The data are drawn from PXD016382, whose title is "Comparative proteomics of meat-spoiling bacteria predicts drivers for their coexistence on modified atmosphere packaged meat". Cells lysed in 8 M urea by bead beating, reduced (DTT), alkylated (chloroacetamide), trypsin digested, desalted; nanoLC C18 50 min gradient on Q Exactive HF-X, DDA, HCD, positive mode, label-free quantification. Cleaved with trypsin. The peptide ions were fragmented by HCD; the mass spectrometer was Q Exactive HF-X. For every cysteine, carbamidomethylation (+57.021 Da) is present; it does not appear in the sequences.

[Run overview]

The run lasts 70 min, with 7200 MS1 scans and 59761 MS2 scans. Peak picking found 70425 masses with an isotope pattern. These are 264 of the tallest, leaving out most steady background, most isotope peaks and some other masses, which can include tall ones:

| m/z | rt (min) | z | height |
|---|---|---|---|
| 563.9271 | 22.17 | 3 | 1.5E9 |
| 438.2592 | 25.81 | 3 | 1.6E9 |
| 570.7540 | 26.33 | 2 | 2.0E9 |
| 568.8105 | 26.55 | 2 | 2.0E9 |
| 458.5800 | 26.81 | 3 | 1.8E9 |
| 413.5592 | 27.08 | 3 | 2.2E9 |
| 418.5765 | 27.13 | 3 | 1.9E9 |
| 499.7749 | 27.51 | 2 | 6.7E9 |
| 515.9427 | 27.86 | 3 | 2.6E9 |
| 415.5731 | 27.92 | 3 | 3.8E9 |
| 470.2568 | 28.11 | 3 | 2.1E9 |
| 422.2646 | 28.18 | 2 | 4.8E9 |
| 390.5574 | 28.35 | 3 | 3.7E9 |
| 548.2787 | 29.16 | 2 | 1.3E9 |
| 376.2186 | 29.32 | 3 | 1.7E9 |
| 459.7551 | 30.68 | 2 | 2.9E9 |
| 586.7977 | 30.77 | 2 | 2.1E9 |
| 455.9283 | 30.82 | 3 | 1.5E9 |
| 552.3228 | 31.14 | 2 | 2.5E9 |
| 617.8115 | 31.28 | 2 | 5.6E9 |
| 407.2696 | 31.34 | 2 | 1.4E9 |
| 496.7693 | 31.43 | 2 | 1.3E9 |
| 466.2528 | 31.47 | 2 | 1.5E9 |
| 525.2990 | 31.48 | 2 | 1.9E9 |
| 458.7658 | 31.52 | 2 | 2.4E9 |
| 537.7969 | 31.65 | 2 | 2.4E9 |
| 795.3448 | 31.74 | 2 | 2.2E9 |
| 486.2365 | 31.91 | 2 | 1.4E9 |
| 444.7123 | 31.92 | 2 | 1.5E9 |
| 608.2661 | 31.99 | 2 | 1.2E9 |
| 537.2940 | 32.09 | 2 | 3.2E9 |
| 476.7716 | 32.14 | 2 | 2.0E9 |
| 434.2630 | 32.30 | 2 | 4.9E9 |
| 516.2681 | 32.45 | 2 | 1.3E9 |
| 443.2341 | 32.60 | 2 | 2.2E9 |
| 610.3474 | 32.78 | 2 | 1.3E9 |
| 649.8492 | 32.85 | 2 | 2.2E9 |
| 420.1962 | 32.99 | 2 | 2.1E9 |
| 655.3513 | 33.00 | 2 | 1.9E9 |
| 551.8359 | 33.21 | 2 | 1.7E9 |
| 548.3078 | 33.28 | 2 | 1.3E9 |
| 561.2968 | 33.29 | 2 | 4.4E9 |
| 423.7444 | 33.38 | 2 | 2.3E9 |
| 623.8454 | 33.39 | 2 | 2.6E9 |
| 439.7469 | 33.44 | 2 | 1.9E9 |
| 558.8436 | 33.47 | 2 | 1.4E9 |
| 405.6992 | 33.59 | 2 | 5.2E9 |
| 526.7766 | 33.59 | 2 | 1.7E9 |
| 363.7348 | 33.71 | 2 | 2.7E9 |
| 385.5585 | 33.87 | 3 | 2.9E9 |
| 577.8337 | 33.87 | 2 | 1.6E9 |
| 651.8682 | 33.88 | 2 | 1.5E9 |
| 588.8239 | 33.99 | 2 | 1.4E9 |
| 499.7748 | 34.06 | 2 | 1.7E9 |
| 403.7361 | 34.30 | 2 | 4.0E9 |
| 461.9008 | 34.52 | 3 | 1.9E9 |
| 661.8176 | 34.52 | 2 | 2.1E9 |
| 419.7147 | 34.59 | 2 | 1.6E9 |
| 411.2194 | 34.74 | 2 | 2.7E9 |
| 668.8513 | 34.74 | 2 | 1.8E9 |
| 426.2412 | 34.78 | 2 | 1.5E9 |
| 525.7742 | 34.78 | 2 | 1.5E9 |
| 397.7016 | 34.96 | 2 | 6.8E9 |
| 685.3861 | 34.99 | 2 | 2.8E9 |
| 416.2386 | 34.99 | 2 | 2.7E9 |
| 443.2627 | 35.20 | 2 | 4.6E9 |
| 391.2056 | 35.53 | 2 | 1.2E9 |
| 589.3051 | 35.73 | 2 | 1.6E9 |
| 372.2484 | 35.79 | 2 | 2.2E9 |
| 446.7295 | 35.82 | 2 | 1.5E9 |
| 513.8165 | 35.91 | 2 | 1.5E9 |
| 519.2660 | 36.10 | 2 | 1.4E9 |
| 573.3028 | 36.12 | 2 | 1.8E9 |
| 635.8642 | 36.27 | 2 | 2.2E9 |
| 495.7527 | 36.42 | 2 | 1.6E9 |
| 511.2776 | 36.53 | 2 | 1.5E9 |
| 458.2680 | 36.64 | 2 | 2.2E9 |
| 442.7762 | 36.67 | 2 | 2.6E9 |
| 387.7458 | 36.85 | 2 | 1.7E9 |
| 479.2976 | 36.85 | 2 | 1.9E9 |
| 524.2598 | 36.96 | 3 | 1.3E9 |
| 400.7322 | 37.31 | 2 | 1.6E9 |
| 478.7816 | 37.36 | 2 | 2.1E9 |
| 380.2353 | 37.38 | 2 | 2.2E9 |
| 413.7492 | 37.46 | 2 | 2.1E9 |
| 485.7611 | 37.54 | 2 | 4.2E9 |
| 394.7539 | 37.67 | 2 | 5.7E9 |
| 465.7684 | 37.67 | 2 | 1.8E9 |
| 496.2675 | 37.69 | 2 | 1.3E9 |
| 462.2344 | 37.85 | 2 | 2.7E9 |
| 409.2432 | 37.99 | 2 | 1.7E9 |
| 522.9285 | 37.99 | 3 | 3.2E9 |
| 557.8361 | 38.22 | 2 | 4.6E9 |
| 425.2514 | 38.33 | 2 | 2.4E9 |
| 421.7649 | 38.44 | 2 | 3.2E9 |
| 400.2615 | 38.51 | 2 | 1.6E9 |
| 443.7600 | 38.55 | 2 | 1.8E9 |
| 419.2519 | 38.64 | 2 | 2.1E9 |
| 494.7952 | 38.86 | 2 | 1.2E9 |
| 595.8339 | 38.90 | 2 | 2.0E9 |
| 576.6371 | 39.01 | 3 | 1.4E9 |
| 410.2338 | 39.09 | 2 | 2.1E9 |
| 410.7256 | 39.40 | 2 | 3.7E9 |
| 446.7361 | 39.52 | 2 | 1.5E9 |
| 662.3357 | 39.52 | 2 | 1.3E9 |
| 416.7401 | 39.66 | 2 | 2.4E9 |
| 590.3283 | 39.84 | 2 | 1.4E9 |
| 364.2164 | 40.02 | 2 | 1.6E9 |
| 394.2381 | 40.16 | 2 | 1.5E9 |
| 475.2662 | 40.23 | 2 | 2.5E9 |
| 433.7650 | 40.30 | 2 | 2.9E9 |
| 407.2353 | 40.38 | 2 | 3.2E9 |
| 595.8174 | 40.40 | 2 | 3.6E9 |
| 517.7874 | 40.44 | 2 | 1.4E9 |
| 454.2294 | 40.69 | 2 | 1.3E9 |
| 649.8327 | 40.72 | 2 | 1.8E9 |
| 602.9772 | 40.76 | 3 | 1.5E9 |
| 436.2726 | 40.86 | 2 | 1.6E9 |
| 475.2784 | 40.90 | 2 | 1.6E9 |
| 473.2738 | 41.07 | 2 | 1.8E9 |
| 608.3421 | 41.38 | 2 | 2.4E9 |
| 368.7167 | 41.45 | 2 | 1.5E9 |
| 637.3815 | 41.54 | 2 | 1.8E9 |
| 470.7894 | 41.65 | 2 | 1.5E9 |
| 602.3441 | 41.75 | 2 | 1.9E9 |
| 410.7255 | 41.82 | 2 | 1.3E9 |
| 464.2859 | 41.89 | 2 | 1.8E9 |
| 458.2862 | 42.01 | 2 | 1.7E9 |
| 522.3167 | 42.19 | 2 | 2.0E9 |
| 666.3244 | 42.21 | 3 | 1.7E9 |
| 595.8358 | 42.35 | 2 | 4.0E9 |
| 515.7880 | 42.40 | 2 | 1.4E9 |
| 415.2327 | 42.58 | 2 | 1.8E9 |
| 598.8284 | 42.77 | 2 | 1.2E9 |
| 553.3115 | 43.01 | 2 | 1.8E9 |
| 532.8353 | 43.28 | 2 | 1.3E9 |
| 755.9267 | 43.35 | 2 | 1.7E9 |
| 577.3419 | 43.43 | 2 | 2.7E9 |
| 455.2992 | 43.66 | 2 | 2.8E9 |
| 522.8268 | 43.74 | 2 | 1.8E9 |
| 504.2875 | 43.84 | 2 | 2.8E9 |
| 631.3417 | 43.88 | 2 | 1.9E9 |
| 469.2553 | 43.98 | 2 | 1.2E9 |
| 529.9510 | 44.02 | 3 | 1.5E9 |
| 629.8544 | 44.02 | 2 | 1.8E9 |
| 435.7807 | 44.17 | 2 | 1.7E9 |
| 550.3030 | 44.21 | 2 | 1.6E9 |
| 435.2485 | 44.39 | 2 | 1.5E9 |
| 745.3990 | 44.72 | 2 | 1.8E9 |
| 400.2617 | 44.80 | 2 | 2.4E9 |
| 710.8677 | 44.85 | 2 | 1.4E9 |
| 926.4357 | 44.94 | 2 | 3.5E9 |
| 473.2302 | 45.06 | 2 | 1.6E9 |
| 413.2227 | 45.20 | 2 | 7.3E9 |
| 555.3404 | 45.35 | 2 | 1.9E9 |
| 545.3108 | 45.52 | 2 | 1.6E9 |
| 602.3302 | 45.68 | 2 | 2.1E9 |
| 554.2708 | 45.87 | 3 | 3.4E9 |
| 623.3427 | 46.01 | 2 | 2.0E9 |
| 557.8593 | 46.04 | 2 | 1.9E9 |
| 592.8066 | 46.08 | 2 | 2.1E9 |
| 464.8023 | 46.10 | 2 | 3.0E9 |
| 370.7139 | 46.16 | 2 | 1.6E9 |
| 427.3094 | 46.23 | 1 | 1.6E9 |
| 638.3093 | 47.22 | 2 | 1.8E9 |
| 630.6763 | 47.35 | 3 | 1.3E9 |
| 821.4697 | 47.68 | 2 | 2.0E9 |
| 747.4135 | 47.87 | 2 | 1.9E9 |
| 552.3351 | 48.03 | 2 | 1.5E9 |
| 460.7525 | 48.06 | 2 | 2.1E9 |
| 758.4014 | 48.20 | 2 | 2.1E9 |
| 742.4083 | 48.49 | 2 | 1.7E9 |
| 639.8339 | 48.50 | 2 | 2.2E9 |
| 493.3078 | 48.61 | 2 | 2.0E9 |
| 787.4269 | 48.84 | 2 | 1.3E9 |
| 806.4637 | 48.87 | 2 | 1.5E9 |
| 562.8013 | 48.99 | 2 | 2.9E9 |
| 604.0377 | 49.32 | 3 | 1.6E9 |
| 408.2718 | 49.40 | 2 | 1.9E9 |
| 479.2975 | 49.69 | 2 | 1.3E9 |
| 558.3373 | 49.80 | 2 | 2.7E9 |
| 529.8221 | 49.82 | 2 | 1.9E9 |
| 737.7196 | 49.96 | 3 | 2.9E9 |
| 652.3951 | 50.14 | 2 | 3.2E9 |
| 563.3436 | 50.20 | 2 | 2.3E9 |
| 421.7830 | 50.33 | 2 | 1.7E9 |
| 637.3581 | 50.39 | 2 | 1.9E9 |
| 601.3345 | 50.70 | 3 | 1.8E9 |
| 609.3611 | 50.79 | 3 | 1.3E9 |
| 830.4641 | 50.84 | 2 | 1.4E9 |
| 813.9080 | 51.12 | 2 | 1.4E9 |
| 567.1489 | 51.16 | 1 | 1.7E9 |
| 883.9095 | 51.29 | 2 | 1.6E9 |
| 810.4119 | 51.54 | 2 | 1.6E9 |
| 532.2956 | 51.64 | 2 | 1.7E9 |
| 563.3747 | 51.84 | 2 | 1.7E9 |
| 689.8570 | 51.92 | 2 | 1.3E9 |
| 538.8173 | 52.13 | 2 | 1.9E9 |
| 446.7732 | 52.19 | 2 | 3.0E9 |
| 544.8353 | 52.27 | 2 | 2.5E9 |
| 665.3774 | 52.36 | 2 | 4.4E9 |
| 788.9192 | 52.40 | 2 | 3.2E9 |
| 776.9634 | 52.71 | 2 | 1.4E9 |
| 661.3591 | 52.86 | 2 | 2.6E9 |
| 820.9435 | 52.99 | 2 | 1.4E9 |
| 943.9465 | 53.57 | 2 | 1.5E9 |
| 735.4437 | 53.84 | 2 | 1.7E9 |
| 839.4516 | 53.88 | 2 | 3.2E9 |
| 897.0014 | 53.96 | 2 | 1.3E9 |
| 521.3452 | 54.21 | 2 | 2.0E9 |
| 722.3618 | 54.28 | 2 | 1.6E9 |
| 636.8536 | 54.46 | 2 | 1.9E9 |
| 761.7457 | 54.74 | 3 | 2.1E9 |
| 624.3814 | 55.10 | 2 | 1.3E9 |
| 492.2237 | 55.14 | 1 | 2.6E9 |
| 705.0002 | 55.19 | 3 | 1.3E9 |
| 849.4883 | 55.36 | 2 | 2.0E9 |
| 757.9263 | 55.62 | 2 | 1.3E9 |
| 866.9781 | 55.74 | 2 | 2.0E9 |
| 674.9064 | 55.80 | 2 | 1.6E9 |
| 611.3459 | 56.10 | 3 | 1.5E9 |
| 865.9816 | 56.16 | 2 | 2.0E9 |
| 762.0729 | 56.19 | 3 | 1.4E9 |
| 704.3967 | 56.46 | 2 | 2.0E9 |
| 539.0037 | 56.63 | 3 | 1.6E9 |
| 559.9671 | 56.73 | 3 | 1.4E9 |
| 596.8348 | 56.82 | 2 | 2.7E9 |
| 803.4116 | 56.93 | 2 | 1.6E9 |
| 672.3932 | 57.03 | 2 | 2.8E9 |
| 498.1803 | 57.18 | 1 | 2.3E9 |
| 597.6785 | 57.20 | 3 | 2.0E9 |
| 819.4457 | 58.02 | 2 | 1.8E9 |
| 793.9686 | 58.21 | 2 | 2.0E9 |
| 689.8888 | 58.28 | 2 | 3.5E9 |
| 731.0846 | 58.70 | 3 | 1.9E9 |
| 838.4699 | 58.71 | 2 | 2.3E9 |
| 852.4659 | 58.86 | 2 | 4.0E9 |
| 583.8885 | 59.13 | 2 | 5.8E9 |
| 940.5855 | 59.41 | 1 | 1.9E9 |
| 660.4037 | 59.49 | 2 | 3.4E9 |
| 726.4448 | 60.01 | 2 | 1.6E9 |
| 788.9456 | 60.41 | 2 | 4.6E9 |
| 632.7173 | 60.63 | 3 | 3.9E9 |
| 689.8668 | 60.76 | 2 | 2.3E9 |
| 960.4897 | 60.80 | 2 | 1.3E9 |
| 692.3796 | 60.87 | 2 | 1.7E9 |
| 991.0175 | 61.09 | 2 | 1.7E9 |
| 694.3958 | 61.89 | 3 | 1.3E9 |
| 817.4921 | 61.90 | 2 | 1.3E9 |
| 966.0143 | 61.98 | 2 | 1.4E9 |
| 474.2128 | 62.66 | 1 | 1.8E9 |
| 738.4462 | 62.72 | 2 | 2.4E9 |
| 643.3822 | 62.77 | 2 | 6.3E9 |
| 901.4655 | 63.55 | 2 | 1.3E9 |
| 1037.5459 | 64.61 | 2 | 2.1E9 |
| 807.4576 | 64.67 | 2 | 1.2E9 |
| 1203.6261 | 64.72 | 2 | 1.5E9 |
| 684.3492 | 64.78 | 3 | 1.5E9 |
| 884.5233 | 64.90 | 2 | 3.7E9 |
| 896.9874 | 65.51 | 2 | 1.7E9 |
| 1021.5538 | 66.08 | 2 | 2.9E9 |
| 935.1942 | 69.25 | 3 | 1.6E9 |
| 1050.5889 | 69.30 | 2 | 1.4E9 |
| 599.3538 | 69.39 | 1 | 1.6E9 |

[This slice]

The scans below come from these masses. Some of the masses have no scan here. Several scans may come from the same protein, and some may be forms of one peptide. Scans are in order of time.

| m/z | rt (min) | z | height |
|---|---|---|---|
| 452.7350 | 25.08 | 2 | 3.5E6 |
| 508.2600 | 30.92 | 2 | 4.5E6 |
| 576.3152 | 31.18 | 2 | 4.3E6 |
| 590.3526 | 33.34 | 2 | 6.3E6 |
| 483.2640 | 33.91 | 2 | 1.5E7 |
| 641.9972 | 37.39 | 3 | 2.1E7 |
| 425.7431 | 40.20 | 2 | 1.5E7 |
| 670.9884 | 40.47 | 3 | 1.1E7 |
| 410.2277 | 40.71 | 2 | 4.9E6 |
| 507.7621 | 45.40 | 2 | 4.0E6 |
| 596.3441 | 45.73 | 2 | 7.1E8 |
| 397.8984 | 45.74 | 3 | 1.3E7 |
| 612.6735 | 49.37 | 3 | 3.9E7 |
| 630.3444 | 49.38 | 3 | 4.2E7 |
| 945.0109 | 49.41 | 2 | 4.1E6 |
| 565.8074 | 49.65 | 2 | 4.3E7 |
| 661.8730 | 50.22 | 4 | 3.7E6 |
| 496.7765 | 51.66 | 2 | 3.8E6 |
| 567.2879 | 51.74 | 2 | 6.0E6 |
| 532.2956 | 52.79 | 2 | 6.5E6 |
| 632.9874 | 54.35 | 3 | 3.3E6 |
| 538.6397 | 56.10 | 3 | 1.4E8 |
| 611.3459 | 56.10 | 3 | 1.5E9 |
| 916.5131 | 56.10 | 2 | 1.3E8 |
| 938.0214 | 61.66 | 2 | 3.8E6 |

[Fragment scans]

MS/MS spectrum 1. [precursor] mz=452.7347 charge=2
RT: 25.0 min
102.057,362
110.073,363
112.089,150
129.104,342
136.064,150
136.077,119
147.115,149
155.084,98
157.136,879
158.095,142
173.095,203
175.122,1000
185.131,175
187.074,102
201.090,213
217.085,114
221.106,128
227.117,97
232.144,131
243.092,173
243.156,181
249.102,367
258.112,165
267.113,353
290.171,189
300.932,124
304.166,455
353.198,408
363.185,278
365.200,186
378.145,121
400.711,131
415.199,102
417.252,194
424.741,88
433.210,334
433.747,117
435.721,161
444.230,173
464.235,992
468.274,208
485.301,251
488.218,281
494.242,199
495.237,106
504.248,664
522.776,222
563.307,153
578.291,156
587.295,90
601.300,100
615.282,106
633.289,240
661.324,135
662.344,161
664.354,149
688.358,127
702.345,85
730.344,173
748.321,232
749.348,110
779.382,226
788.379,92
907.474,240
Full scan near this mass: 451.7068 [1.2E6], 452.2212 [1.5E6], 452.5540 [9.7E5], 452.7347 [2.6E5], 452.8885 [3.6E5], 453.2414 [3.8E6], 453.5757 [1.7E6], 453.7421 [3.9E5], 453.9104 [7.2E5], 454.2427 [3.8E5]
What it could be:
1) SREDIER | 90%
Ion assignments: {"175.122": "y1+", "304.166": "y2+", "417.252": "y3+", "661.324": "y5+", "488.218": "b4+", "601.300": "b5+", "730.344": "b6+", "158.095": "y1-NH3+", "227.117": "b2-NH3+", "102.057": "imm. E", "112.089": "imm. R-NH3"}

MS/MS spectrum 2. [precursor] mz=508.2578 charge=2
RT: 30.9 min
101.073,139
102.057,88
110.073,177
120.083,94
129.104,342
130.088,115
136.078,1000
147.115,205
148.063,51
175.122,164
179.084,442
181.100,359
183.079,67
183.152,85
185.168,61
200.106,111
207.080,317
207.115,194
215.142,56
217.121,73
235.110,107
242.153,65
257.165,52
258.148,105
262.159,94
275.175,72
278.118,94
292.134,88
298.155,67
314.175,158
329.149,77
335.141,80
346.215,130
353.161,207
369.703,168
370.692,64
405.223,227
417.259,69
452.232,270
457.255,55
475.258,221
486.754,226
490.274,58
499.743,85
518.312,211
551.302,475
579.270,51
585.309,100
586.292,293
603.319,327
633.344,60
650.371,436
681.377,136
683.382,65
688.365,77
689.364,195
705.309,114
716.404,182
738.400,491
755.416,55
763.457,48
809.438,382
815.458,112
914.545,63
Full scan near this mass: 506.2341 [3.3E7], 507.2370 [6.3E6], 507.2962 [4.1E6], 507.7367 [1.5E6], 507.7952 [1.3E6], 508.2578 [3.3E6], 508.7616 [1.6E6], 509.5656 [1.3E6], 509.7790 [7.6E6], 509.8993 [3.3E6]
What it could be:
1) [Carbamyl]-YAGYTNKR | 85%
Ion assignments: {"175.122": "y1+", "417.259": "y3+", "518.312": "y4+", "681.377": "y5+", "738.400": "y6+", "369.703": "y6++", "809.438": "y7+", "405.223": "y7++", "207.080": "b1+", "278.118": "b2+", "335.141": "b3+", "179.084": "a1+", "499.743": "precursor-NH3++", "292.134": "internal AGY", "136.078": "imm. Y"}

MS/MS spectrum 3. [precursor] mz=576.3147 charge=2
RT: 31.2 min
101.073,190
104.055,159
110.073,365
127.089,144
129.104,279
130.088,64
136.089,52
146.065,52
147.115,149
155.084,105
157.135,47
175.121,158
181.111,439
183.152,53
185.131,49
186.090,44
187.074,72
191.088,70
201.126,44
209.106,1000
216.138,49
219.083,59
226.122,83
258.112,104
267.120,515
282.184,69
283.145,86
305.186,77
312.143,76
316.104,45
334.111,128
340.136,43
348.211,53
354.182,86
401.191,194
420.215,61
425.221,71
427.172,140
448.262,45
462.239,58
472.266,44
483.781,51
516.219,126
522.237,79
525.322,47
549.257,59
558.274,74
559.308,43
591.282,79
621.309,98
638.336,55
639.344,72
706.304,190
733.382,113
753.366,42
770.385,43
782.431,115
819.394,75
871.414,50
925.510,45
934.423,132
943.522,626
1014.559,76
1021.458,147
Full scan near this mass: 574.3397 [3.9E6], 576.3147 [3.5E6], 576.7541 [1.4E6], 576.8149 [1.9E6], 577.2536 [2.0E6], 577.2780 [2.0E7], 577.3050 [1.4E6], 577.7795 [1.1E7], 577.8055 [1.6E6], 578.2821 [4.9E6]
What it could be:
1) HAPIAIEDGTK | 99%
Ion assignments: {"147.115": "y1+", "305.186": "y3+", "420.215": "y4+", "549.257": "y5+", "733.382": "y7+", "943.522": "y9+", "472.266": "y9++", "1014.559": "y10+", "209.106": "b2+", "129.104": "y1-H2O+", "130.088": "y1-NH3+", "925.510": "y9-H2O+", "181.111": "a2+", "282.184": "internal API", "639.344": "internal PIAIED", "110.073": "imm. H"}

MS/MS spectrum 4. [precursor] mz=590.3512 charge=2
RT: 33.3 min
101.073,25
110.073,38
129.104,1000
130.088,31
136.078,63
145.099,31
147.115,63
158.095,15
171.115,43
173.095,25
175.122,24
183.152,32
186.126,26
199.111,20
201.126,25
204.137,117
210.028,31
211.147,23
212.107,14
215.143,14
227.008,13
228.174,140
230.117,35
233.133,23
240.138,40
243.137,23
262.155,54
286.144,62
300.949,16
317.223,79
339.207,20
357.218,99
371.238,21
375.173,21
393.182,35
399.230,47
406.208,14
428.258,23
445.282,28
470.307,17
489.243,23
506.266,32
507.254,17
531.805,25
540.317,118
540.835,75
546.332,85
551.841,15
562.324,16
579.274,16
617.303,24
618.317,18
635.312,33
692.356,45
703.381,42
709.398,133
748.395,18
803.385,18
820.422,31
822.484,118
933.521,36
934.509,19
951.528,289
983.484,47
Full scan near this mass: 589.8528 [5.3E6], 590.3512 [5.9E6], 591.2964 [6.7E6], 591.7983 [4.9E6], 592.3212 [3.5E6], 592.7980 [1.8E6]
What it could be:
1) VKEIYTQIGK picked at isotope +1 | 99%
Ion assignments: {"147.115": "y1+", "204.137": "y2+", "317.223": "y3+", "445.282": "y4+", "546.332": "y5+", "709.398": "y6+", "822.484": "y7+", "951.528": "y8+", "540.317": "y9++", "228.174": "b2+", "357.218": "b3+", "470.307": "b4+", "129.104": "y1-H2O+", "130.088": "y1-NH3+", "186.126": "y2-H2O+", "428.258": "y4-NH3+", "933.521": "y8-H2O+", "934.509": "y8-NH3+", "531.805": "y9-NH3++", "211.147": "b2-NH3+", "339.207": "b3-H2O+", "171.115": "internal IG", "212.107": "internal TQ-H2O", "215.143": "internal EI-CO", "230.117": "internal TQ", "243.137": "internal EI", "375.173": "internal YTQ-H2O", "393.182": "internal YTQ", "506.266": "internal IYTQ", "507.254": "internal EIYT", "101.073": "imm. Q", "136.078": "imm. Y"}

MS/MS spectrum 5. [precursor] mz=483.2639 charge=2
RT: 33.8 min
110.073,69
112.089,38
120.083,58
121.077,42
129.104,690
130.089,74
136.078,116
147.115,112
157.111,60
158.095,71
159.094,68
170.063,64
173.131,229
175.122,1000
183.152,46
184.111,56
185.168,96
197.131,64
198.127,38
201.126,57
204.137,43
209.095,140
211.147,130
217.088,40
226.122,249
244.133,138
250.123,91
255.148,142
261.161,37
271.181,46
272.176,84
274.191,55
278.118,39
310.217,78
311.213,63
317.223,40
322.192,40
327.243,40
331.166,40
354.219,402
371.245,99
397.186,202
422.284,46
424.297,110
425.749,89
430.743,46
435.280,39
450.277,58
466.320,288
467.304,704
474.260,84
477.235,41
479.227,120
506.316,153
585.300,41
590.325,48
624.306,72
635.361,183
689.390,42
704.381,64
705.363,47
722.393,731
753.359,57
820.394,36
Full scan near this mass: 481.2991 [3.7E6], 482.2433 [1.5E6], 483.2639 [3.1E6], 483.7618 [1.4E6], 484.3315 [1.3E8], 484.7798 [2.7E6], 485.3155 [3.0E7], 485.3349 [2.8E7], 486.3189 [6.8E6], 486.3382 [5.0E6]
What it could be:
1) DKSEALFR | 99%
Ion assignments: {"175.122": "y1+", "322.192": "y2+", "435.280": "y3+", "506.316": "y4+", "635.361": "y5+", "722.393": "y6+", "425.749": "y7++", "244.133": "b2+", "331.166": "b3+", "157.111": "y1-H2O+", "158.095": "y1-NH3+", "704.381": "y6-H2O+", "705.363": "y6-NH3+", "226.122": "b2-H2O+", "474.260": "precursor-H2O++", "112.089": "imm. R-NH3", "120.083": "imm. F"}

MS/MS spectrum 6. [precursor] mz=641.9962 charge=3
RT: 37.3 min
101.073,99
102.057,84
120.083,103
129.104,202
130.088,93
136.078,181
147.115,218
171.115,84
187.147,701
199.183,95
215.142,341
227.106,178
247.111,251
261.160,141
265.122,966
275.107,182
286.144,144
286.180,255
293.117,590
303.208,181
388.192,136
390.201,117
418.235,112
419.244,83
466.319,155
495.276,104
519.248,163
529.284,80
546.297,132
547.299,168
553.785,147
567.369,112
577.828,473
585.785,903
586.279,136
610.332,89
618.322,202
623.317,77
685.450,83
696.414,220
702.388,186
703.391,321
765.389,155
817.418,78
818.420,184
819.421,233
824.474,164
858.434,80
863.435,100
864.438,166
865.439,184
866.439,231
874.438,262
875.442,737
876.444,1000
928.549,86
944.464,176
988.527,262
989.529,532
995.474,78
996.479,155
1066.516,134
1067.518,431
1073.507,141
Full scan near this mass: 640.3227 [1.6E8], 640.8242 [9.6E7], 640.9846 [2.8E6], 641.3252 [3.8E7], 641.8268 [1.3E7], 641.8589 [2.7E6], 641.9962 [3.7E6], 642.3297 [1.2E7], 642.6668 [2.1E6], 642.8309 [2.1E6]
What it could be:
1) RPVITEQSM[Oxidation]TFVEENK | 90%
Ion assignments: {"147.115": "y1+", "261.160": "y2+", "390.201": "y3+", "519.248": "y4+", "618.322": "y5+", "765.389": "y6+", "866.439": "y7+", "466.319": "b4+", "567.369": "b5+", "696.414": "b6+", "824.474": "b7+", "129.104": "y1-H2O+", "130.088": "y1-NH3+", "875.442": "y15-H2O++", "101.073": "imm. Q", "102.057": "imm. E", "120.083": "imm. F"}

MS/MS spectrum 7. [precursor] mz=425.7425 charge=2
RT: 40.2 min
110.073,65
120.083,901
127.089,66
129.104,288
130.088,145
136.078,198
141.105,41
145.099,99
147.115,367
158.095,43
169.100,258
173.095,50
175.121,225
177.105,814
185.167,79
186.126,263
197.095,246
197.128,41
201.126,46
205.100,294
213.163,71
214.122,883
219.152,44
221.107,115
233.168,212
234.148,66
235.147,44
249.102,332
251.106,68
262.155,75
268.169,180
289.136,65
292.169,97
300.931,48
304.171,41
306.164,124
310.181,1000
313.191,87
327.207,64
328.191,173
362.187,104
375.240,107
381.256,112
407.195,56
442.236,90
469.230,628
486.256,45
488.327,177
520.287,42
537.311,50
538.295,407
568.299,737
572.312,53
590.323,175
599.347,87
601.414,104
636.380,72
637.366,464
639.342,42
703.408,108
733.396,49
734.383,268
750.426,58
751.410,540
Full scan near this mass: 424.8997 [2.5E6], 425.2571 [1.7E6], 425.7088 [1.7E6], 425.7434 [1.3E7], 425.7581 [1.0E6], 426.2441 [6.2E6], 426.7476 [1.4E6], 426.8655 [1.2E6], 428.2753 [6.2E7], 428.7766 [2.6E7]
What it could be:
1) VNVLN[Deamidated]YK | 98%
Ion assignments: {"147.115": "y1+", "310.181": "y2+", "538.295": "y4+", "637.366": "y5+", "751.410": "y6+", "214.122": "b2+", "313.191": "b3+", "129.104": "y1-H2O+", "130.088": "y1-NH3+", "292.169": "y2-H2O+", "520.287": "y4-H2O+", "734.383": "y6-NH3+", "197.095": "b2-NH3+", "186.126": "a2+", "327.207": "internal NVL", "328.191": "internal VLN[Deamidated]", "442.236": "internal NVLN[Deamidated]", "136.078": "imm. Y"}

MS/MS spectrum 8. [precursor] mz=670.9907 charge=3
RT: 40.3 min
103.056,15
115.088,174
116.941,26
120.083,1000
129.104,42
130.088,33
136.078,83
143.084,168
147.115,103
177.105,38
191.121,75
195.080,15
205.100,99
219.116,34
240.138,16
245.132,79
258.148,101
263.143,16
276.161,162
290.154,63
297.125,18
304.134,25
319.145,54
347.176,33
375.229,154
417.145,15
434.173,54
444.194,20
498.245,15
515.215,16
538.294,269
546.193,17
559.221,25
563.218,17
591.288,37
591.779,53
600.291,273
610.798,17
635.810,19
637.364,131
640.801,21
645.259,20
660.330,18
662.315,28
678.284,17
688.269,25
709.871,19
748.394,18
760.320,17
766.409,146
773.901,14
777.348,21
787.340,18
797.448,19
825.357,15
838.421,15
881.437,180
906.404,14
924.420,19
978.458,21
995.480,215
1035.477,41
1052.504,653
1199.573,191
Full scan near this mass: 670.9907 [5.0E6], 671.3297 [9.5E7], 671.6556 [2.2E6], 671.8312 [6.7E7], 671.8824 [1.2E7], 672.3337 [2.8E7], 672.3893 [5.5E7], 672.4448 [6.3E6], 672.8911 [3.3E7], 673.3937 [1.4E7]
What it could be:
1) DGYEQVVFCHDKESGLK | 90%
Ion assignments: {"147.115": "y1+", "610.798": "y10++", "660.330": "y11++", "709.871": "y12++", "773.901": "y13++", "838.421": "y14++", "129.104": "y1-H2O+", "130.088": "y1-NH3+", "258.148": "y5-H2O++", "924.420": "b16-NH3++", "120.083": "imm. F", "136.078": "imm. Y"}
Further peaks fit a co-eluting peptide: AAFGNDEVYVEK/2 at m/z 671.33, with b2+ 143.084, y2+ 276.161, b3+ 290.154, b4+ 347.176, y3+ 375.229, y4+ 538.294, y5+ 637.364, y6+ 766.409, y7+ 881.437, y8+ 995.480, y9+ 1052.504, y10+ 1199.573

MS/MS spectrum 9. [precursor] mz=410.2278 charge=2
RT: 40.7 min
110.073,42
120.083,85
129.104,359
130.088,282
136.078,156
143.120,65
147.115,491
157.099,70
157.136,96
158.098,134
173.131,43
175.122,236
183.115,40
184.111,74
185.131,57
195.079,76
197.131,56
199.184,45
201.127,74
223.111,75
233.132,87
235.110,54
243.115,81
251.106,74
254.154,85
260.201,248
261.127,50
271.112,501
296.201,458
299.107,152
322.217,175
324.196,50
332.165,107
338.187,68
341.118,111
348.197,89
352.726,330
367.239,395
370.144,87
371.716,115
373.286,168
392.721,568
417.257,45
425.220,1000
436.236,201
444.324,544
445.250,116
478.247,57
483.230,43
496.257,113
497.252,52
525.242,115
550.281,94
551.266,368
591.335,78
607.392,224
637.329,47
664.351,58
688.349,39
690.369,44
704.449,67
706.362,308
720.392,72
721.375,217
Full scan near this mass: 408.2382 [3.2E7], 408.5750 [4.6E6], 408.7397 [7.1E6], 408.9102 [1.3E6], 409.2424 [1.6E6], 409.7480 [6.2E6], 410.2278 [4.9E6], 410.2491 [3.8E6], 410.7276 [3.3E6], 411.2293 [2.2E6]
What it could be:
1) ISMNNLK | 98%
Ion assignments: {"147.115": "y1+", "260.201": "y2+", "706.362": "y6+", "201.127": "b2+", "332.165": "b3+", "129.104": "y1-H2O+", "130.088": "y1-NH3+", "688.349": "y6-H2O+", "183.115": "b2-H2O+", "173.131": "a2+"}
Further peaks fit a co-eluting peptide: NPYALIK/2 at m/z 409.75, with y3+ 373.286, y4+ 444.324, y5+ 607.392, y6+ 704.449

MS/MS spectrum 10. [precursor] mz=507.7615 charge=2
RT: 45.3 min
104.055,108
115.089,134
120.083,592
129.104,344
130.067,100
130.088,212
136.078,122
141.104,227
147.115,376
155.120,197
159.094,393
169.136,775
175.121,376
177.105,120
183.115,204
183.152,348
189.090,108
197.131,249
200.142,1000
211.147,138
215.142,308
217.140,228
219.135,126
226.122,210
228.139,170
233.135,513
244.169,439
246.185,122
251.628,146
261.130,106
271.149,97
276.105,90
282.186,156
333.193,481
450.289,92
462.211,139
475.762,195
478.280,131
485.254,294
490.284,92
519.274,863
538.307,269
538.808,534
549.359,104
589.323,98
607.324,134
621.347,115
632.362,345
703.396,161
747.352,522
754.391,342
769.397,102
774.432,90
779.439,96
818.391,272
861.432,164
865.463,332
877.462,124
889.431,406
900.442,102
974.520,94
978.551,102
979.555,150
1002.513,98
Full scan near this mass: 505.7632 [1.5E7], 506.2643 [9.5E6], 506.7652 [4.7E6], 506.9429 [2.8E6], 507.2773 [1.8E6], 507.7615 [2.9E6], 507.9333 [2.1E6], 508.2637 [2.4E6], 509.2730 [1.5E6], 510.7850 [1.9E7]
What it could be:
1) M[Oxidation]LFETMVK | 98%
Ion assignments: {"147.115": "y1+", "246.185": "y2+", "478.280": "y4+", "607.324": "y5+", "754.391": "y6+", "261.130": "b2+", "129.104": "y1-H2O+", "130.088": "y1-NH3+", "197.131": "b2-CH4SO+", "233.135": "a2+", "475.762": "precursor-CH4SO++", "104.055": "imm. M", "120.083": "imm. F"}

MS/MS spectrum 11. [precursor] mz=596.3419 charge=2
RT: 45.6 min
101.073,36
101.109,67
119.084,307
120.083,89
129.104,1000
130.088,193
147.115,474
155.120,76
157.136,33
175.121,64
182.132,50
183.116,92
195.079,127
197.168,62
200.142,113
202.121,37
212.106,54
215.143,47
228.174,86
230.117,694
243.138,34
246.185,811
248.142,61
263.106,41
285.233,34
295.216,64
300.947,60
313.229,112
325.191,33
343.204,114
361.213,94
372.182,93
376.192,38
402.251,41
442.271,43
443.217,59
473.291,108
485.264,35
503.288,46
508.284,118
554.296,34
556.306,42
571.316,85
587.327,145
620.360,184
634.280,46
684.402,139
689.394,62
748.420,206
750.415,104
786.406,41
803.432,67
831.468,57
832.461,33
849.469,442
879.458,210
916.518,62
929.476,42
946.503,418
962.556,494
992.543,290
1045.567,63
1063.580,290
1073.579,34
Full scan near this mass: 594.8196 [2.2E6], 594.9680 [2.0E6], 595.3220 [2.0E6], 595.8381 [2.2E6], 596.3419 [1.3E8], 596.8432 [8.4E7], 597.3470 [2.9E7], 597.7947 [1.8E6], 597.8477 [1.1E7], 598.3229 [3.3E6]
What it could be:
1) KAIEEIFDVK | 99%
Ion assignments: {"147.115": "y1+", "246.185": "y2+", "361.213": "y3+", "508.284": "y4+", "750.415": "y6+", "879.458": "y7+", "992.543": "y8+", "1063.580": "y9+", "200.142": "b2+", "313.229": "b3+", "442.271": "b4+", "571.316": "b5+", "684.402": "b6+", "831.468": "b7+", "946.503": "b8+", "1045.567": "b9+", "129.104": "y1-H2O+", "130.088": "y1-NH3+", "228.174": "y2-H2O+", "343.204": "y3-H2O+", "182.132": "b2-H2O+", "183.116": "b2-NH3+", "295.216": "b3-H2O+", "929.476": "b8-NH3+", "101.109": "a1+", "285.233": "a3+", "215.143": "internal IE-CO", "243.138": "internal IE", "263.106": "internal FD", "372.182": "internal IEE", "376.192": "internal IFD", "443.217": "internal AIEE", "485.264": "internal IEEI", "120.083": "imm. F"}

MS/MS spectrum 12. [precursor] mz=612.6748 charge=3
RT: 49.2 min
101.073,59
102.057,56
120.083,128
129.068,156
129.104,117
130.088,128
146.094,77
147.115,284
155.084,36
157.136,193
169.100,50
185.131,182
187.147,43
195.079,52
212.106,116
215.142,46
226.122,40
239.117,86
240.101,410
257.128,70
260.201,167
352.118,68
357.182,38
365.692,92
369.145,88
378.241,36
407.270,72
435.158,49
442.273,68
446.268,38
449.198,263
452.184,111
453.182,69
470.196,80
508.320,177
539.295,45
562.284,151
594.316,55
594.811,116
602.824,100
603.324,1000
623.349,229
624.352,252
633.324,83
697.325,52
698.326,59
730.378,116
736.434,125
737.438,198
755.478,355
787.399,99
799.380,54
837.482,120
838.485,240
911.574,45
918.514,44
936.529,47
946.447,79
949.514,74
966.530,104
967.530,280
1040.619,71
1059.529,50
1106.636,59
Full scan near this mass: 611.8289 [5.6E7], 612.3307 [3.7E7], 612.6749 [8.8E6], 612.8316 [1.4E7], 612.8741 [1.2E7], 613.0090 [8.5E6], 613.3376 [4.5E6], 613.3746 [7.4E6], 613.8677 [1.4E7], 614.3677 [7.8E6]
What it could be:
1) AIIAIHDTTLGPALGGCR | 90%
Ion assignments: {"449.198": "y4+", "562.284": "y5+", "633.324": "y6+", "730.378": "y7+", "365.692": "y7++", "787.399": "y8+", "185.131": "b2+", "936.529": "b9+", "1106.636": "b11+", "357.182": "y7-NH3++", "918.514": "b9-H2O+", "157.136": "a2+"}
Further peaks fit a co-eluting peptide: QQETLDTFLK/2 at m/z 611.83, with y1+ 147.115, b2+ 257.128, y2+ 260.201, y3+ 407.270, y4+ 508.320, y5+ 623.349, y6+ 736.434, y7+ 837.482, y8+ 966.530

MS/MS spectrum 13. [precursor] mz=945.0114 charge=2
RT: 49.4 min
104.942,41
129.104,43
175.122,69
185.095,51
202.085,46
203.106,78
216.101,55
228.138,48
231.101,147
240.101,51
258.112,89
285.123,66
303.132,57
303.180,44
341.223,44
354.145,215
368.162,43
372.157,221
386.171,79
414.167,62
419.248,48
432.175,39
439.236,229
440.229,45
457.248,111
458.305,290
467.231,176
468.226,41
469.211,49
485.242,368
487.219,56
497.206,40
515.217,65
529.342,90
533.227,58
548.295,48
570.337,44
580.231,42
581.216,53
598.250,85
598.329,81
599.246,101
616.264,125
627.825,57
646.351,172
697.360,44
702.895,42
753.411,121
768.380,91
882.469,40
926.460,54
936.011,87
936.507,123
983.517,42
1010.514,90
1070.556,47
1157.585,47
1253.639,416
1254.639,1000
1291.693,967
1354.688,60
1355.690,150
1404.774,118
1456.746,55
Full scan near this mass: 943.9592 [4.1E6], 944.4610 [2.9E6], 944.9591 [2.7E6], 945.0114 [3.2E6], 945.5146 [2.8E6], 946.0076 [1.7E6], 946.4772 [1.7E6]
What it could be:
1) EQNIIPAIAADHLAEQR | 99%
Ion assignments: {"175.122": "y1+", "303.180": "y2+", "753.411": "y6+", "1010.514": "y9+", "1291.693": "y12+", "646.351": "y12++", "1404.774": "y13+", "702.895": "y13++", "258.112": "b2+", "372.157": "b3+", "485.242": "b4+", "598.329": "b5+", "240.101": "b2-H2O+", "354.145": "b3-H2O+", "467.231": "b4-H2O+", "457.248": "a4+", "936.011": "precursor-H2O++", "341.223": "internal NII", "936.507": "precursor-H2O++ iso1"}
Further peaks fit a co-eluting peptide: TESNTTPSSTLGYELMR/2 at m/z 943.96, with b2+ 231.101, y3+ 419.248, b5+ 533.227, y4+ 548.295, y6+ 768.380, y11+ 1253.639, y12+ 1354.688

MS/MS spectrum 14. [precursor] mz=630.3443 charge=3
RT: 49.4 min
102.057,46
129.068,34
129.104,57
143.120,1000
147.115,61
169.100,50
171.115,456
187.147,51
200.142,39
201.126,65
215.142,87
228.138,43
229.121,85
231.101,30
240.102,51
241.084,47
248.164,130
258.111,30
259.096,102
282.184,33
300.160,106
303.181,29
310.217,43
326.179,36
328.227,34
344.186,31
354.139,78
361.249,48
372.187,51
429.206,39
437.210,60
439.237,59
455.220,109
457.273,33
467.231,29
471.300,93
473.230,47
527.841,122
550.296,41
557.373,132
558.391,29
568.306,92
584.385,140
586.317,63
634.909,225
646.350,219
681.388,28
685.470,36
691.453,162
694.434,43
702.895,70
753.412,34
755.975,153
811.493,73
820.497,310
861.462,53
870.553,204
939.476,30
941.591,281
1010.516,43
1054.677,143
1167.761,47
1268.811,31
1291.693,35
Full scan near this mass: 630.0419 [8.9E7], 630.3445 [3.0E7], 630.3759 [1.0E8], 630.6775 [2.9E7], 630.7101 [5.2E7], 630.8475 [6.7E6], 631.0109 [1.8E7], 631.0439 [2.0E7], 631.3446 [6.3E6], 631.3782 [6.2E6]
The same neutral mass as scan 13, at another charge and at about the same time. The peaks in common include scan 13's b2+, y2+, y6+, y9+, y12+, y12++ and y13++.
What it could be:
1) EQNIIPAIAADHLAEQR | 90%
Ion assignments: {"303.181": "y2+", "753.412": "y6+", "939.476": "y8+", "1010.516": "y9+", "1291.693": "y12+", "646.350": "y12++", "702.895": "y13++", "258.111": "b2+", "240.102": "b2-H2O+", "241.084": "b2-NH3+", "467.231": "b4-H2O+", "102.057": "a1+"}

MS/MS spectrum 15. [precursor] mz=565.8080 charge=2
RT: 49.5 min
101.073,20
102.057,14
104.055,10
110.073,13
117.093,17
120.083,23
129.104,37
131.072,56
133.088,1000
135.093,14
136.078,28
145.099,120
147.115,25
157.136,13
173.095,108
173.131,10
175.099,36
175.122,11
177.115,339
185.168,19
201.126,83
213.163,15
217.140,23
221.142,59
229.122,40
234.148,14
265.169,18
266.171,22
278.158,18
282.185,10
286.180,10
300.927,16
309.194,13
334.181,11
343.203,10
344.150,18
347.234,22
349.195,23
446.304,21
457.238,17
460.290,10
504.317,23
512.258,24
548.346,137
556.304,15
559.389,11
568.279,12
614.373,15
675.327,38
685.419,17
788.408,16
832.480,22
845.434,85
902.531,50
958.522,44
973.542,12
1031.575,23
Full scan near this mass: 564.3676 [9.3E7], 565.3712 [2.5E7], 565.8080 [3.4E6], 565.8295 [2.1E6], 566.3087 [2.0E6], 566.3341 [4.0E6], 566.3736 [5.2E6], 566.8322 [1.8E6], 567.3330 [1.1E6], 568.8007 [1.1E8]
What it could be:
1) TALGIYYAMK | 99%
Ion assignments: {"147.115": "y1+", "278.158": "y2+", "349.195": "y3+", "512.258": "y4+", "675.327": "y5+", "788.408": "y6+", "845.434": "y7+", "958.522": "y8+", "173.095": "b2+", "286.180": "b3+", "343.203": "b4+", "129.104": "y1-H2O+", "145.099": "a2+", "104.055": "imm. M", "136.078": "imm. Y"}
Further peaks fit a co-eluting peptide: VEDDLIVLSK/2 at m/z 565.83, with b2+ 229.122, y2+ 234.148, b3+ 344.150, y3+ 347.234, y4+ 446.304, y5+ 559.389, y8+ 902.531, y9+ 1031.575

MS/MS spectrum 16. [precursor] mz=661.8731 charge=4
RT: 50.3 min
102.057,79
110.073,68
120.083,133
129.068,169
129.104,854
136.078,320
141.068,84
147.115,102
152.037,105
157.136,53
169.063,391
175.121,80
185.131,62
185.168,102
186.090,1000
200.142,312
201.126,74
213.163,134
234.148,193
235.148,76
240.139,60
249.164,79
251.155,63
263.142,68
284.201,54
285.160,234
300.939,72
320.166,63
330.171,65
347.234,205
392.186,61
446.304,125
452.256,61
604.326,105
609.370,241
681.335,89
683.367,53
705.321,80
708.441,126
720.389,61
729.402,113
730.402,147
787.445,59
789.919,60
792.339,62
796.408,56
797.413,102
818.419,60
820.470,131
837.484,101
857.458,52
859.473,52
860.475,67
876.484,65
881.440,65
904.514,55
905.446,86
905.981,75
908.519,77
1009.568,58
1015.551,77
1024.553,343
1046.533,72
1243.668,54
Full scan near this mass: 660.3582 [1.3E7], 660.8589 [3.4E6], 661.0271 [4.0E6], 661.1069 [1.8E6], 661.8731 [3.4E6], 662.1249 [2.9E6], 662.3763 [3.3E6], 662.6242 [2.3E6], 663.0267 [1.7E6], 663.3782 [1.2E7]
What it could be:
1) GQVLAKPGTITPHTSFTAEVYVLSK | 99%
Ion assignments: {"147.115": "y1+", "234.148": "y2+", "347.234": "y3+", "446.304": "y4+", "609.370": "y5+", "708.441": "y6+", "837.484": "y7+", "908.519": "y8+", "1009.568": "y9+", "1243.668": "y11+", "789.919": "y14++", "1024.553": "y19++", "683.367": "y19+++", "787.445": "y22+++", "820.470": "y23+++", "186.090": "b2+", "285.160": "b3+", "129.104": "y1-H2O+", "1015.551": "y19-H2O++", "169.063": "b2-NH3+", "452.256": "b5-NH3+", "860.475": "b17-NH3++", "157.136": "internal LA-CO", "185.131": "internal LA", "185.168": "internal VL-CO", "200.142": "internal AK", "201.126": "internal LS", "213.163": "internal VL", "235.148": "internal VY-CO", "263.142": "internal VY", "284.201": "internal VLA", "320.166": "internal FTA", "392.186": "internal EVY", "102.057": "imm. E", "110.073": "imm. H", "120.083": "imm. F", "136.078": "imm. Y"}

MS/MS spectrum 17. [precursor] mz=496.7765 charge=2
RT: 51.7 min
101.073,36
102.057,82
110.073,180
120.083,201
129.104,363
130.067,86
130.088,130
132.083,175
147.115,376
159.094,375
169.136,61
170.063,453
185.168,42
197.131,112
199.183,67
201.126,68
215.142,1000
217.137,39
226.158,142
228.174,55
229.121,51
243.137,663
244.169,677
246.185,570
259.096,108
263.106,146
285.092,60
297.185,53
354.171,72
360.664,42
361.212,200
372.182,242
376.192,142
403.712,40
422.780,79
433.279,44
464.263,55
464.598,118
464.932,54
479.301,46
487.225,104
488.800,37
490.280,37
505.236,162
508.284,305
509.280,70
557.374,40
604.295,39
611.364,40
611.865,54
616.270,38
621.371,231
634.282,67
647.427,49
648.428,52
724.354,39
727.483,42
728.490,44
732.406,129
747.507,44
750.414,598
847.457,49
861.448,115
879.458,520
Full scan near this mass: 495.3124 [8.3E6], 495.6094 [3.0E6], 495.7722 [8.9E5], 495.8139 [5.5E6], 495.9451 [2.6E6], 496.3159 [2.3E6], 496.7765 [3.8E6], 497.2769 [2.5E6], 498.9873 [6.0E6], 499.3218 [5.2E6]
Compared with scan 11, this peptide measures about 199.13 Da lighter. Recurring here: scan 11's y1+, y2+, y3+, y4+, y6+ and y7+. Moved by the same mass: that scan's b4+ to 243.137 (b2+ here), b5+ to 372.182 (b3+ here).
What it could be:
1) IEEIFDVK | 99%
Ion assignments: {"147.115": "y1+", "246.185": "y2+", "361.212": "y3+", "508.284": "y4+", "621.371": "y5+", "750.414": "y6+", "879.458": "y7+", "243.137": "b2+", "372.182": "b3+", "129.104": "y1-H2O+", "130.088": "y1-NH3+", "228.174": "y2-H2O+", "732.406": "y6-H2O+", "861.448": "y7-H2O+", "354.171": "b3-H2O+", "215.142": "a2+", "259.096": "internal EE", "263.106": "internal FD", "376.192": "internal IFD", "505.236": "internal EIFD", "102.057": "imm. E", "120.083": "imm. F"}

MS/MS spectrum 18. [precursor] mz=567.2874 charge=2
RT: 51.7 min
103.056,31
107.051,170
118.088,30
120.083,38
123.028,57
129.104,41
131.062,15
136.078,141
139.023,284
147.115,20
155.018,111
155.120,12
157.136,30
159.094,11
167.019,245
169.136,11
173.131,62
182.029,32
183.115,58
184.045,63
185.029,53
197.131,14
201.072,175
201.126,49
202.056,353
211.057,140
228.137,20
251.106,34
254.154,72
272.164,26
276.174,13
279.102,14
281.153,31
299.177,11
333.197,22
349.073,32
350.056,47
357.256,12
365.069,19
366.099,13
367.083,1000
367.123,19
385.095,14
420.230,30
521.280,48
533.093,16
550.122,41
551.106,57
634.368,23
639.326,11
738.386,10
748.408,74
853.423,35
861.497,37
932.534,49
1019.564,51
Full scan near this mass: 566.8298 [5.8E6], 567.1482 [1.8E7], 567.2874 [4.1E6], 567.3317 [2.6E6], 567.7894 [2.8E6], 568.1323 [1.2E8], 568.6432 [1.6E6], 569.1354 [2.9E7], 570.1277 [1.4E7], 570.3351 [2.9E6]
What it could be:
1) FKESFVDYV | 90%
Ion assignments: {"118.088": "y1+", "281.153": "y2+", "276.174": "b2+", "639.326": "b5+", "738.386": "b6+", "853.423": "b7+", "120.083": "imm. F", "136.078": "imm. Y"}
Further peaks fit a co-eluting peptide: LSAINITSWK/2 at m/z 566.83, with y1+ 147.115, b2+ 201.126, b3+ 272.164, y2+ 333.197, y3+ 420.230, y4+ 521.280, y5+ 634.368, y6+ 748.408, y7+ 861.497, y8+ 932.534, y9+ 1019.564

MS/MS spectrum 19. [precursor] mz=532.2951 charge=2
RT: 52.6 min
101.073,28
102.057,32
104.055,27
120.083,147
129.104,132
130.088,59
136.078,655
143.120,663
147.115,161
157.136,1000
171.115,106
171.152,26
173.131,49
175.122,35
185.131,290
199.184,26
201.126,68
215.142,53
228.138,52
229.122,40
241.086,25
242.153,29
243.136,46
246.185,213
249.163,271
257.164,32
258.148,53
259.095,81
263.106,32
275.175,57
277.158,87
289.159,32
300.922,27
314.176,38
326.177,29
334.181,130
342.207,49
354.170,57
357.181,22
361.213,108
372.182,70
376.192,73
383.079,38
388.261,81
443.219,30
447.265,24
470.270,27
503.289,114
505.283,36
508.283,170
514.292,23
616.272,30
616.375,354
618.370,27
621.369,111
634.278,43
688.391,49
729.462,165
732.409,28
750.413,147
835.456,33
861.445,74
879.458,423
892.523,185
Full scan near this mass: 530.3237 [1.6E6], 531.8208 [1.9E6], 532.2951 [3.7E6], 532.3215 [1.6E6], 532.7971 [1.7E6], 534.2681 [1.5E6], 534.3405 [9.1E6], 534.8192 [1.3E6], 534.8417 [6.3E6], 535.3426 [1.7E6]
Against scan 17, the neutral mass is about 71.04 Da heavier. Shared peaks include that scan's y1+, y2+, y3+, y4+, y5+, y6+ and y7+. Moved by the same mass: scan 17's b2+ to 314.176 (b3+ here), b3+ to 443.219 (b4+ here).
What it could be:
1) AIEEIFDVK | 99%
Ion assignments: {"147.115": "y1+", "246.185": "y2+", "361.213": "y3+", "508.283": "y4+", "621.369": "y5+", "750.413": "y6+", "879.458": "y7+", "185.131": "b2+", "314.176": "b3+", "443.219": "b4+", "129.104": "y1-H2O+", "130.088": "y1-NH3+", "732.409": "y6-H2O+", "861.445": "y7-H2O+", "157.136": "a2+", "215.142": "internal IE-CO", "241.086": "internal EE-H2O", "243.136": "internal IE", "259.095": "internal EE", "263.106": "internal FD", "354.170": "internal IEE-H2O", "372.182": "internal IEE", "376.192": "internal IFD", "102.057": "imm. E", "120.083": "imm. F"}

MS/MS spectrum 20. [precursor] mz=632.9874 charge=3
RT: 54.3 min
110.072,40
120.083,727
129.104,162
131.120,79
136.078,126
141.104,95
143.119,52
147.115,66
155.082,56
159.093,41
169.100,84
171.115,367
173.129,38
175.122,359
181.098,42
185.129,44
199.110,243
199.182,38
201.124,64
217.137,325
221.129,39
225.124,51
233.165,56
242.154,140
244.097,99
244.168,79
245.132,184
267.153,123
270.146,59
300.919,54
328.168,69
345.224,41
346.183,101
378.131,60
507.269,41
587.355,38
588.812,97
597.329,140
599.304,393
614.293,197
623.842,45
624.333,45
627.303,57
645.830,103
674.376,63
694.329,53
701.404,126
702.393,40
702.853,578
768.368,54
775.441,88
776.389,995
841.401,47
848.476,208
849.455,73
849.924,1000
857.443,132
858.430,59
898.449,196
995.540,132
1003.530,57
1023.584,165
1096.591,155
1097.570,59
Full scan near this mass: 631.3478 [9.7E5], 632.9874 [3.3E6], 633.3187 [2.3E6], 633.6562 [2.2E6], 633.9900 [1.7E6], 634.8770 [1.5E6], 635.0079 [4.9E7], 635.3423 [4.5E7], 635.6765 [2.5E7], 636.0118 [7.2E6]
What it could be:
1) TPFFNNYRPQFYFR | 99%
Ion assignments: {"175.122": "y1+", "857.443": "y6+", "588.812": "y8++", "645.830": "y9++", "702.853": "y10++", "776.389": "y11++", "849.924": "y12++", "898.449": "y13++", "599.304": "y13+++", "199.110": "b2+", "346.183": "b3+", "181.098": "b2-H2O+", "328.168": "b3-H2O+", "171.115": "a2+", "217.137": "internal PF-CO", "245.132": "internal PF", "120.083": "imm. F", "136.078": "imm. Y"}

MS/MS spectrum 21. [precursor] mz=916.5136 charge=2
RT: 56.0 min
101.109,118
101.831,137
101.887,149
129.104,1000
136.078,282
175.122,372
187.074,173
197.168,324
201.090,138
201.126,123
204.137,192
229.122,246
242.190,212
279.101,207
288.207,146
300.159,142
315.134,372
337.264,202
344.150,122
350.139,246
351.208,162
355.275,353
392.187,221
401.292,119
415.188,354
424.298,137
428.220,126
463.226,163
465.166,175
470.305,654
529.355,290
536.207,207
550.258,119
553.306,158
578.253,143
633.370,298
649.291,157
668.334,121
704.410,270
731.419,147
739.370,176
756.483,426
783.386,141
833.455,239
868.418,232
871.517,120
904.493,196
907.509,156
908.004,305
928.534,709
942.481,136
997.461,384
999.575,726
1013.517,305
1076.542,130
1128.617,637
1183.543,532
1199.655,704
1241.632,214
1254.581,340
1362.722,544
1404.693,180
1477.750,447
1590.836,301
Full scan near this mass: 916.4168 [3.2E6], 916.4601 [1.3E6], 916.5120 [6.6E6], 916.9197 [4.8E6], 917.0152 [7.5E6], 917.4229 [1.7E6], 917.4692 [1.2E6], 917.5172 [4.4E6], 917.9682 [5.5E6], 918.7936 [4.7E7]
What it could be:
1) KLLDYAEAGDNIGALLR | 99%
Ion assignments: {"175.122": "y1+", "288.207": "y2+", "401.292": "y3+", "529.355": "y5+", "756.483": "y7+", "871.517": "y8+", "928.534": "y9+", "999.575": "y10+", "1128.617": "y11+", "1199.655": "y12+", "1362.722": "y13+", "1477.750": "y14+", "1590.836": "y15+", "242.190": "b2+", "355.275": "b3+", "470.305": "b4+", "633.370": "b5+", "704.410": "b6+", "833.455": "b7+", "904.493": "b8+", "1076.542": "b10+", "337.264": "b3-H2O+", "101.109": "a1+", "907.509": "precursor-H2O++", "908.004": "precursor-NH3++", "201.090": "internal AE", "201.126": "internal LD-CO", "229.122": "internal LD", "279.101": "internal DY", "350.139": "internal DYA", "392.187": "internal LDY", "463.226": "internal LDYA", "136.078": "imm. Y"}

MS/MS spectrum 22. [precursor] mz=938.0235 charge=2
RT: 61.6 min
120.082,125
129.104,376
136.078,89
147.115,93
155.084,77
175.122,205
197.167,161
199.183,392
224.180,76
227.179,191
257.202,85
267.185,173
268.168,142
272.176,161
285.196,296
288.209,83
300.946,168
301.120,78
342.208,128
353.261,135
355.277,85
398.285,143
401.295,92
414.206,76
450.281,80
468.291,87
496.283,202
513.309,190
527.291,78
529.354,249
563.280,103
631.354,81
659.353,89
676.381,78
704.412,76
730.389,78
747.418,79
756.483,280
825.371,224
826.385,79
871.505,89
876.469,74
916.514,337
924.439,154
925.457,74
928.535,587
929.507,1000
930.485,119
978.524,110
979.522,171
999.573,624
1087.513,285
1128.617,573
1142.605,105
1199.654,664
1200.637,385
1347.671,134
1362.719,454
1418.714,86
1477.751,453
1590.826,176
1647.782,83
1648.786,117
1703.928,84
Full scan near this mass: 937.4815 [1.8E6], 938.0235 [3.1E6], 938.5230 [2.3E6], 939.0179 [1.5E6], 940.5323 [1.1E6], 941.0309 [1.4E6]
Relative to scan 21, this peptide measures about 43.02 Da heavier. Recurring here: that scan's y8+, y9+, y10+, y11+, y12+, y13+, y14+ and y15+. Moved by the same mass: that scan's b3+ to 398.285, b5+ to 676.381, b6+ to 747.418.
What it could be:
1) [Carbamyl]-KLLDYAEAGDNIGALLR | 90%
Ion assignments: {"175.122": "y1+", "288.209": "y2+", "401.295": "y3+", "529.354": "y5+", "756.483": "y7+", "871.505": "y8+", "928.535": "y9+", "999.573": "y10+", "1128.617": "y11+", "1199.654": "y12+", "1362.719": "y13+", "1477.751": "y14+", "1590.826": "y15+", "1703.928": "y16+", "285.196": "b2+", "398.285": "b3+", "513.309": "b4+", "676.381": "b5+", "747.418": "b6+", "267.185": "b2-H2O+", "268.168": "b2-NH3+", "496.283": "b4-NH3+", "659.353": "b5-NH3+", "730.389": "b6-NH3+", "257.202": "a2+", "929.507": "precursor-NH3++", "199.183": "internal LL-CO", "227.179": "internal LL", "342.208": "internal LLD", "136.078": "imm. Y"}

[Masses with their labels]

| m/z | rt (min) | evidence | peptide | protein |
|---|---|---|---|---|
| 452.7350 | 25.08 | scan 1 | SREDIER | tuf |
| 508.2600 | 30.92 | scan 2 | [Carbamyl]-YAGYTNKR | rplW |
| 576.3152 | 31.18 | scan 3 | HAPIAIEDGTK | tuf |
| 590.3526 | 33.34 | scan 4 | VKEIYTQIGK picked at isotope +1 | bcd |
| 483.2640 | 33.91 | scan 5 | DKSEALFR | bcd |
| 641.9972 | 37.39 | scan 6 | RPVITEQSM[Oxidation]TFVEENK | rplW |
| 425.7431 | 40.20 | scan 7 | VNVLN[Deamidated]YK | rplW |
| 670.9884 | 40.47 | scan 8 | DGYEQVVFCHDKESGLK | bcd |
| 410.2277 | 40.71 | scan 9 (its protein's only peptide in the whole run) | ISMNNLK | Bacterial Ig-like domain-containing protein (A0AAW9K281) (rests on one peptide) |
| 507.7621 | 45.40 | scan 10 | M[Oxidation]LFETMVK | bcd |
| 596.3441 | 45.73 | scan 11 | KAIEEIFDVK | rplW |
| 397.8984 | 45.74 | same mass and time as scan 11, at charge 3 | KAIEEIFDVK | rplW |
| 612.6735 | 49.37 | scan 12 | AIIAIHDTTLGPALGGCR | bcd |
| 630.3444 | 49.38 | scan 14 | EQNIIPAIAADHLAEQR | bcd |
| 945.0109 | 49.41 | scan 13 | EQNIIPAIAADHLAEQR | bcd |
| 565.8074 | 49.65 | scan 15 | TALGIYYAMK | bcd |
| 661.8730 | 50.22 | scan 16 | GQVLAKPGTITPHTSFTAEVYVLSK | tuf |
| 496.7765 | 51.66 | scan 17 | IEEIFDVK | rplW |
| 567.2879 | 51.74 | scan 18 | FKESFVDYV | tagG |
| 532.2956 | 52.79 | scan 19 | AIEEIFDVK | rplW |
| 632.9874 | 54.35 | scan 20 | TPFFNNYRPQFYFR | tuf |
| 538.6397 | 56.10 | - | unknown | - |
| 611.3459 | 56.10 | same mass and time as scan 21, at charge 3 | KLLDYAEAGDNIGALLR | tuf |
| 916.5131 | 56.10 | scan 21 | KLLDYAEAGDNIGALLR | tuf |
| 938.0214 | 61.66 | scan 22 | [Carbamyl]-KLLDYAEAGDNIGALLR | tuf |

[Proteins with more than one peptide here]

- Scans 1, 3, 16, 20, 21 and 22: 5 peptides of Elongation factor Tu (tuf, A0A1D2KGU1). These scans cover residues 264-280, 283-314, 321-334 and 364-374 of its 394 residues.
- Scans 2, 6, 7, 11, 17 and 19: 6 peptides of Large ribosomal subunit protein uL23 (rplW, A0A1D2LV84). These scans cover residues 9-24, 40-49, 53-59 and 68-75 of its 94 residues.
- Scans 4, 5, 8, 10, 12, 13, 14 and 15: 7 peptides of Branched-chain amino acid dehydrogenase (bcd, A0A1D2KIR8). These scans cover residues 1-43, 89-96, 149-158, 310-319 and 326-342 of its 366 residues.